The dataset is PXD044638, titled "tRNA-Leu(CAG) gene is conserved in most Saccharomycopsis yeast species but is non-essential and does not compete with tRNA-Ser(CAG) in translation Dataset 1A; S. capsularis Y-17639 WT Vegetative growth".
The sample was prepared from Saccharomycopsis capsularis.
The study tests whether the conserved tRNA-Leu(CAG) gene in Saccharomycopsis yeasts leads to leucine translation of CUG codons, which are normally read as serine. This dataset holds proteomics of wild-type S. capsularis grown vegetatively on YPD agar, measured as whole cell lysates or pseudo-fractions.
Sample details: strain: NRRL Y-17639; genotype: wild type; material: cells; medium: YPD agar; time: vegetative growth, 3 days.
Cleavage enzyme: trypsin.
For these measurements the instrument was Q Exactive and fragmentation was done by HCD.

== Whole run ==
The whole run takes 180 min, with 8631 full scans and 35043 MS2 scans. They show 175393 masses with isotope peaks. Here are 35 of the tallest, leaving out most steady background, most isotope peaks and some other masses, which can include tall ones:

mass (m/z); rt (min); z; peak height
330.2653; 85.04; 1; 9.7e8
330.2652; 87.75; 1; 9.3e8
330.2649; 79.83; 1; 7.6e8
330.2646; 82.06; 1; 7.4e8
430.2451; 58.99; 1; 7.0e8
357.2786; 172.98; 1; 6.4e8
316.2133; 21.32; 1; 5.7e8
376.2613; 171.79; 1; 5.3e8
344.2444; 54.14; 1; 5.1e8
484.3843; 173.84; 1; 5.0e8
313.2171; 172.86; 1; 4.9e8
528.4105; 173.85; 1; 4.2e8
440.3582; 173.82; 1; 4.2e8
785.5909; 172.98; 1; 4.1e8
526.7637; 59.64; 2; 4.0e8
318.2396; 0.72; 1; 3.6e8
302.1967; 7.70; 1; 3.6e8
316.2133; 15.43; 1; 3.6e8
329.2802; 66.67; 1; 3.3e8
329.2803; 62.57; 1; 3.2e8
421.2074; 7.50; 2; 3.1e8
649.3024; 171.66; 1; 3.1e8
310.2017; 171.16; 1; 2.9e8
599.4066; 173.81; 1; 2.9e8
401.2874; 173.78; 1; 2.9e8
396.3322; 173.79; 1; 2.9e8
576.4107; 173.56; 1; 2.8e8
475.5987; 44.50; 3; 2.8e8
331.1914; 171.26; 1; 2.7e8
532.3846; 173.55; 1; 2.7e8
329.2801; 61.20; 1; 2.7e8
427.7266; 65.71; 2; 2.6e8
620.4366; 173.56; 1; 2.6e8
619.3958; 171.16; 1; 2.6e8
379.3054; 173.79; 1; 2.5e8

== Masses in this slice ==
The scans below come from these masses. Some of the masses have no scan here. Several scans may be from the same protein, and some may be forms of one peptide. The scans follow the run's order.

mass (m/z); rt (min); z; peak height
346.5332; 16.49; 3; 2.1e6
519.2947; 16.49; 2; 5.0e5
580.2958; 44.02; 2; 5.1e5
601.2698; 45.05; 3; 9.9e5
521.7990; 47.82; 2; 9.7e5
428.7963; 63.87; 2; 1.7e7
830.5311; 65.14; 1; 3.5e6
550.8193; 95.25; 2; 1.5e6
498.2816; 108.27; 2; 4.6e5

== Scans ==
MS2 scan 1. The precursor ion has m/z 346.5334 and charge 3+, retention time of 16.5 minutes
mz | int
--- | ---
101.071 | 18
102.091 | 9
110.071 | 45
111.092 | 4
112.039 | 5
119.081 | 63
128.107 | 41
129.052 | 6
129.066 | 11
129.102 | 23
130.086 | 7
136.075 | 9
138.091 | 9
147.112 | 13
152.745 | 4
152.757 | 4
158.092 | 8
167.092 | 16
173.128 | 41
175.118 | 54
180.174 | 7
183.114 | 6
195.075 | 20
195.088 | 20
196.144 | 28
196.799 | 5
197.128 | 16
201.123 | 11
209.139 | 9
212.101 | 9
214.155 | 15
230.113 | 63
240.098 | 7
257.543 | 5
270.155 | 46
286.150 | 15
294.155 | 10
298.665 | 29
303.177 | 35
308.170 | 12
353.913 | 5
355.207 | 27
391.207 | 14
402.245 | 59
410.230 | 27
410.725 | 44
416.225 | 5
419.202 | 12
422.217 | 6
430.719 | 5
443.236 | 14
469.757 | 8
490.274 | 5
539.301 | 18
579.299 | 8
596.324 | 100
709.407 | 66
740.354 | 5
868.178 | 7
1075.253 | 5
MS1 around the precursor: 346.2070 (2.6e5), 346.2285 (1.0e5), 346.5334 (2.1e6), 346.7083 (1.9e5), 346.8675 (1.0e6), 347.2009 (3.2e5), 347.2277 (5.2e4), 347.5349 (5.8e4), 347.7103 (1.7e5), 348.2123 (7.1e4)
Annotated peaks:
101.071 imm(Q)
110.071 imm(H)
158.092 y1-NH3
167.092 int. GH-CO
173.128 a2
175.118 y1
183.114 b2-H2O
195.088 int. GH
201.123 b2
212.101 int. TQ-H2O
230.113 int. TQ
270.155 y4^2
286.150 y2-NH3
294.155 int. GHV
298.665 y5^2
303.177 y2
308.170 int. LGH
355.207 y6^2
402.245 y3
410.725 y7-NH3^2
469.757 y8^2
539.301 y4
579.299 y5-NH3
596.324 y5
709.407 y6
Rank 1: VTQLGHVQR (99%)

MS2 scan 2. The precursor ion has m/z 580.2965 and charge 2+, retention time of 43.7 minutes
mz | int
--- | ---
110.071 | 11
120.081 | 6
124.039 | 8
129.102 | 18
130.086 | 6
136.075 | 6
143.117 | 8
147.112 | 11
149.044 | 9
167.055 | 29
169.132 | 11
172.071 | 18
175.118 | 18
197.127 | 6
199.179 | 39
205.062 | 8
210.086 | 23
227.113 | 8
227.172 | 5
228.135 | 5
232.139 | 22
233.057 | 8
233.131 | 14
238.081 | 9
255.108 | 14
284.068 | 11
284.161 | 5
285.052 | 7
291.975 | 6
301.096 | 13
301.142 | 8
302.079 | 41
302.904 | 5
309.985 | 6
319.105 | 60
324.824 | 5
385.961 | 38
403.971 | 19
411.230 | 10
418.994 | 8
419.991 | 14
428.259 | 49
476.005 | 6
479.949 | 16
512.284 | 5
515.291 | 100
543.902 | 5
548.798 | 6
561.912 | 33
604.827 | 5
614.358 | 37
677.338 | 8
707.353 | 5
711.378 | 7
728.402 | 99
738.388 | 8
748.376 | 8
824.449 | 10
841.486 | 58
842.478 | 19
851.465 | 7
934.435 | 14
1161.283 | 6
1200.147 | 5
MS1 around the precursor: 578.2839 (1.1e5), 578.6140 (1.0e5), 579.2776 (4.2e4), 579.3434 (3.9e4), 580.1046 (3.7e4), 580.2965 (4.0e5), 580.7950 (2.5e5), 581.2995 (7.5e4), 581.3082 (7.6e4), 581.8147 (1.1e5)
Annotated peaks:
169.132 int. PV-CO
172.071 b2
175.118 y1
197.127 int. PV
205.062 int. GM(+15.99)
228.135 int. IN
232.139 y2
255.108 b3-CH4SO
284.161 int. VSP
301.096 b3-H2O
302.079 b3-NH3
319.105 b3
411.230 y4-NH3
428.259 y4
515.291 y5
614.358 y6
711.378 y7-NH3
728.402 y7
841.486 y8
Rank 1: NGM(+15.99)INVSPVGR (99%)

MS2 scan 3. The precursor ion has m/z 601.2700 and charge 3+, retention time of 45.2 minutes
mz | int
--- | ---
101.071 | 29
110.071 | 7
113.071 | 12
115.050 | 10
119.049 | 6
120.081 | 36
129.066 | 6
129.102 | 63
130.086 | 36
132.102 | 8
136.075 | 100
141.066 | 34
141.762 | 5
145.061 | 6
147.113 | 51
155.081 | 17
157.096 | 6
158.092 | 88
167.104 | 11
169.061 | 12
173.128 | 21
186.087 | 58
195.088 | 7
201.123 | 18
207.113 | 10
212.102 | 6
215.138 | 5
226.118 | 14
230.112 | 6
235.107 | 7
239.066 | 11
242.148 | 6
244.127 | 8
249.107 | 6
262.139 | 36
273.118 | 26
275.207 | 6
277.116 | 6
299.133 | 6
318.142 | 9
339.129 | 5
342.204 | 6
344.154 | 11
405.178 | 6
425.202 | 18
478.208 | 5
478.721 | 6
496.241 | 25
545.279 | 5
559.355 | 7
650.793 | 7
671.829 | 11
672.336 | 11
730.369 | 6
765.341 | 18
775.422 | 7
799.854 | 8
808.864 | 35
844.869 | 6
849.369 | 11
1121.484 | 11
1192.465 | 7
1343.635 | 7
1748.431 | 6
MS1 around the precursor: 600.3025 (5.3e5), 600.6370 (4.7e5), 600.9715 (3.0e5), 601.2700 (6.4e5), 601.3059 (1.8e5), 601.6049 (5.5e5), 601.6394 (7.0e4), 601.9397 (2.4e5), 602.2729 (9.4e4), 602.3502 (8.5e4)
Annotated peaks:
101.071 imm(Q)
120.081 imm(F)
129.102 y1-H2O
130.086 y1-NH3
136.075 imm(Y)
147.113 y1
158.092 a2
169.061 b2-NH3
186.087 b2
207.113 int. AY-CO
212.102 int. TQ-H2O
230.112 int. TQ
235.107 int. AY
244.127 y2-H2O
262.139 y2
273.118 b3
277.116 int. D(+14.02)F
425.202 y3
496.241 y4
650.793 y10^2
765.341 y12^2
799.854 y13-H2O^2
808.864 y13^2
Rank 1: NASTQERND(+14.02)FEAYDK (25%) / NASTQER(+14.02)NDFEAYDK (20%) / NASTQE(+14.02)RNDFEAYDK (20%) / NASTQERNDFE(+14.02)AYDK (20%)

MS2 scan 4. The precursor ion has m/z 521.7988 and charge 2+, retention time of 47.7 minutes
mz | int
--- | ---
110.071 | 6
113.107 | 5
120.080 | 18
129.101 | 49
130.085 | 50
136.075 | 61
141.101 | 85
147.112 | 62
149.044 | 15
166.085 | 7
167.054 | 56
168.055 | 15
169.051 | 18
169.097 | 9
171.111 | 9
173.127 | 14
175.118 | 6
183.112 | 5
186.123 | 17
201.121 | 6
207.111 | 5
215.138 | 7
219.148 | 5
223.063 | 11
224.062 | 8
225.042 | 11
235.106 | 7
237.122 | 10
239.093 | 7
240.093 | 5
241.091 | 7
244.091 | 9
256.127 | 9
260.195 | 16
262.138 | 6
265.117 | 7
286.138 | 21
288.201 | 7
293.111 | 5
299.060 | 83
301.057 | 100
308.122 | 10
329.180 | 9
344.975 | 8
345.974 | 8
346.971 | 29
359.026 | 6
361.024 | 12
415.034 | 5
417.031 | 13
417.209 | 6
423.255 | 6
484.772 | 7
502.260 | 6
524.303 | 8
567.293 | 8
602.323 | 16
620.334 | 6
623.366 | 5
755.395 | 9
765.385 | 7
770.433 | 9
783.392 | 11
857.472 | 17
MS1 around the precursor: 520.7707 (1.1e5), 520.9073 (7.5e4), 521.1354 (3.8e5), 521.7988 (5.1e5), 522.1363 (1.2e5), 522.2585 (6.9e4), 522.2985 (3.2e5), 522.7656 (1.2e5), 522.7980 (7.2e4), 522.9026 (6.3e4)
Annotated peaks:
129.101 y1-H2O
130.085 y1-NH3
136.075 imm(Y)
147.112 y1
260.195 y2
423.255 y3
502.260 b4-NH3
524.303 y4
602.323 b5-H2O
620.334 b5
765.385 b6-H2O
783.392 b6
Rank 1: KVYQTYLK (70%) / something unlisted (30%)

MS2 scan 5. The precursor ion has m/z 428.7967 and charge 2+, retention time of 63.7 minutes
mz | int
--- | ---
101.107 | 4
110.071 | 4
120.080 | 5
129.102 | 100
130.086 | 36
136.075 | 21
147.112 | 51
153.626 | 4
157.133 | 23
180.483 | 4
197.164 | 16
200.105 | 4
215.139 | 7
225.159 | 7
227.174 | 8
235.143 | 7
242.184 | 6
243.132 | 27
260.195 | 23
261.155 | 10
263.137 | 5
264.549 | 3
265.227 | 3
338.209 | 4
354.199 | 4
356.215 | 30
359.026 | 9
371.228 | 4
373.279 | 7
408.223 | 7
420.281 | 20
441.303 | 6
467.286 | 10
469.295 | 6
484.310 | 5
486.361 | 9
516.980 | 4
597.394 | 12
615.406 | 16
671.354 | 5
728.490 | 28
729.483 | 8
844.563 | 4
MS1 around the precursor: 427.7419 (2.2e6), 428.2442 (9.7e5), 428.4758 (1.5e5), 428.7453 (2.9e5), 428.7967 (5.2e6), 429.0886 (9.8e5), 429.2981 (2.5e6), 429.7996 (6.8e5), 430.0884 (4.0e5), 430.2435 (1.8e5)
Annotated peaks:
101.107 a1
129.102 y1-H2O
130.086 y1-NH3
147.112 y1
215.139 int. LE-CO
225.159 b2-NH3
227.174 int. II
242.184 b2
243.132 int. LE
260.195 y2
354.199 b3-NH3
356.215 int. LEI
371.228 b3
373.279 y3
420.281 parent-NH3^2
467.286 b4-NH3
484.310 b4
486.361 y4
597.394 b5
615.406 y5
728.490 y6
Rank 1: KLEIILK (50%) / KLELLLK (50%)

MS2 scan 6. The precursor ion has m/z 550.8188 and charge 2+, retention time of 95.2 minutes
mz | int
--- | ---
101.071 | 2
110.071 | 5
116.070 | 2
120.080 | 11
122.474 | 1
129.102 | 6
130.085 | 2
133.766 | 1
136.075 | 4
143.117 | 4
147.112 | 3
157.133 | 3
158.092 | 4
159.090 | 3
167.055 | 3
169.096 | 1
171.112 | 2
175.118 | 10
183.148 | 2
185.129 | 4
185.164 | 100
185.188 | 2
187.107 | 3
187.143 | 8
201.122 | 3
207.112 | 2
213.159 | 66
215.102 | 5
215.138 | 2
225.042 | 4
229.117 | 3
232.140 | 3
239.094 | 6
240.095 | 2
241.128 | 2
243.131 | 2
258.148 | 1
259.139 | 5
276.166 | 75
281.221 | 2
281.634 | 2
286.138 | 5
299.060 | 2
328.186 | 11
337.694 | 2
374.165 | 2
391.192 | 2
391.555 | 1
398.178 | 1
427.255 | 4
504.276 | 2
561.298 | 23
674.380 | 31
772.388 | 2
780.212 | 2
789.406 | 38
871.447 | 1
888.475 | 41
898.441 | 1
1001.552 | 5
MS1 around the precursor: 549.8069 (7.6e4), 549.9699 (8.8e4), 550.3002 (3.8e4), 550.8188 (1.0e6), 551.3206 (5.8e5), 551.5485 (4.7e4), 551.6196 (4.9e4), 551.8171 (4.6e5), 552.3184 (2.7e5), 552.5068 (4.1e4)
Annotated peaks:
143.117 int. LG-CO
158.092 y1-NH3
171.112 int. LG
175.118 y1
185.164 a2
187.107 int. VD-CO
201.122 int. DL-CO
213.159 b2
215.102 int. VD
229.117 int. DL
259.139 y2-NH3
276.166 y2
286.138 int. DLG
328.186 int. LVD
337.694 y6^2
374.165 y3-NH3
391.192 y3
427.255 b4
504.276 y4
561.298 y5
674.380 y6
772.388 y7-NH3
789.406 y7
871.447 y8-NH3
888.475 y8
1001.552 y9
Rank 1: VLVDLGLDTR (99%)

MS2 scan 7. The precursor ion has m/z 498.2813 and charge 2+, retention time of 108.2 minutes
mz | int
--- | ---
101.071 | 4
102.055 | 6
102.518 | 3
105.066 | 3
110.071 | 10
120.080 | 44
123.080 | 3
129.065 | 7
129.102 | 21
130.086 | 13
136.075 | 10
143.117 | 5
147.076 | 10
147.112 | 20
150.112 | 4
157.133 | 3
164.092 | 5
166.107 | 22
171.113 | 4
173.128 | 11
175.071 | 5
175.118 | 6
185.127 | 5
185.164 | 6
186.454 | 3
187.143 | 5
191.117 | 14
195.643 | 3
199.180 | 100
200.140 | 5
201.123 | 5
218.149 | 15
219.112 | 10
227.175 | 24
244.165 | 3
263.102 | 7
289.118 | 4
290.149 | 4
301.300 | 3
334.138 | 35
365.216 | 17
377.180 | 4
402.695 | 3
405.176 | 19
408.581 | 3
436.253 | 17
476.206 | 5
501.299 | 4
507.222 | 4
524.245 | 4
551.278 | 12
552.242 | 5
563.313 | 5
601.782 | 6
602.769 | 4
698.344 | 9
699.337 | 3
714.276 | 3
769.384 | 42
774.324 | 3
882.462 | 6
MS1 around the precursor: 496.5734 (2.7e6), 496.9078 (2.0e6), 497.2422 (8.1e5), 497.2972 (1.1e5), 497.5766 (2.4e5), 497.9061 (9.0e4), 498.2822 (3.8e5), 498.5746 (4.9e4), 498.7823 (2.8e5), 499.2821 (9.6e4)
Annotated peaks:
120.080 imm(F)
129.102 y1-H2O
130.086 y1-NH3
147.112 y1
157.133 int. LA-CO
185.127 int. LA
191.117 int. AF-CO
199.180 a2
200.140 y2-H2O
201.123 y2-NH3
218.149 y2
219.112 int. AF
227.175 b2
263.102 int. FD
290.149 int. AFA
334.138 int. AFD
365.216 y3
405.176 int. AFDA
436.253 y4
551.278 y5
698.344 y6
769.384 y7
882.462 y8
Rank 1: LLAFDAFAK (99%)

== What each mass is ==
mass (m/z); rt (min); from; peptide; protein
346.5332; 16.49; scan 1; VTQLGHVQR; ATP-dependent 6-phosphofructokinase (A0AAV5QVX4)
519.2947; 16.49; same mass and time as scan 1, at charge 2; VTQLGHVQR; ATP-dependent 6-phosphofructokinase (A0AAV5QVX4)
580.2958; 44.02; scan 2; NGM(+15.99)INVSPVGR; Phosphomannomutase (A0AAV5QFT5)
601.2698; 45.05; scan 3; NASTQERND(+14.02)FEAYDK (site uncertain); Phosphomannomutase (A0AAV5QFT5)
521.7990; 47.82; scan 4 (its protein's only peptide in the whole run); KVYQTYLK (uncertain); rDNA-binding RNA polymerase I transcriptional factor (A0AAV5QQY7), if the peptide is right (rests on one peptide)
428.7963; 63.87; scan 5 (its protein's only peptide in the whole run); KLEIILK (I or L uncertain); Rap-GAP domain-containing protein (A0AAV5QNV5) (rests on one peptide)
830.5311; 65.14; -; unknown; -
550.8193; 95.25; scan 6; VLVDLGLDTR; ATP-dependent 6-phosphofructokinase (A0AAV5QVX4)
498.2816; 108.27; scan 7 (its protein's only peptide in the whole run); LLAFDAFAK; Endoplasmic reticulum-Golgi intermediate compartment protein (A0AAV5QLM5) (rests on one peptide)

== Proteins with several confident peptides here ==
- Scans 1 and 6: 2 peptides of ATP-dependent 6-phosphofructokinase (DASC09_060710, A0AAV5QVX4, Saccharomycopsis crataegensis). These scans cover residues 462-480 of its 974 residues.
- Scans 2 and 3: 2 peptides of Phosphomannomutase (DASC09_009370, A0AAV5QFT5, Saccharomycopsis crataegensis). These scans cover residues 129-154 of its 254 residues.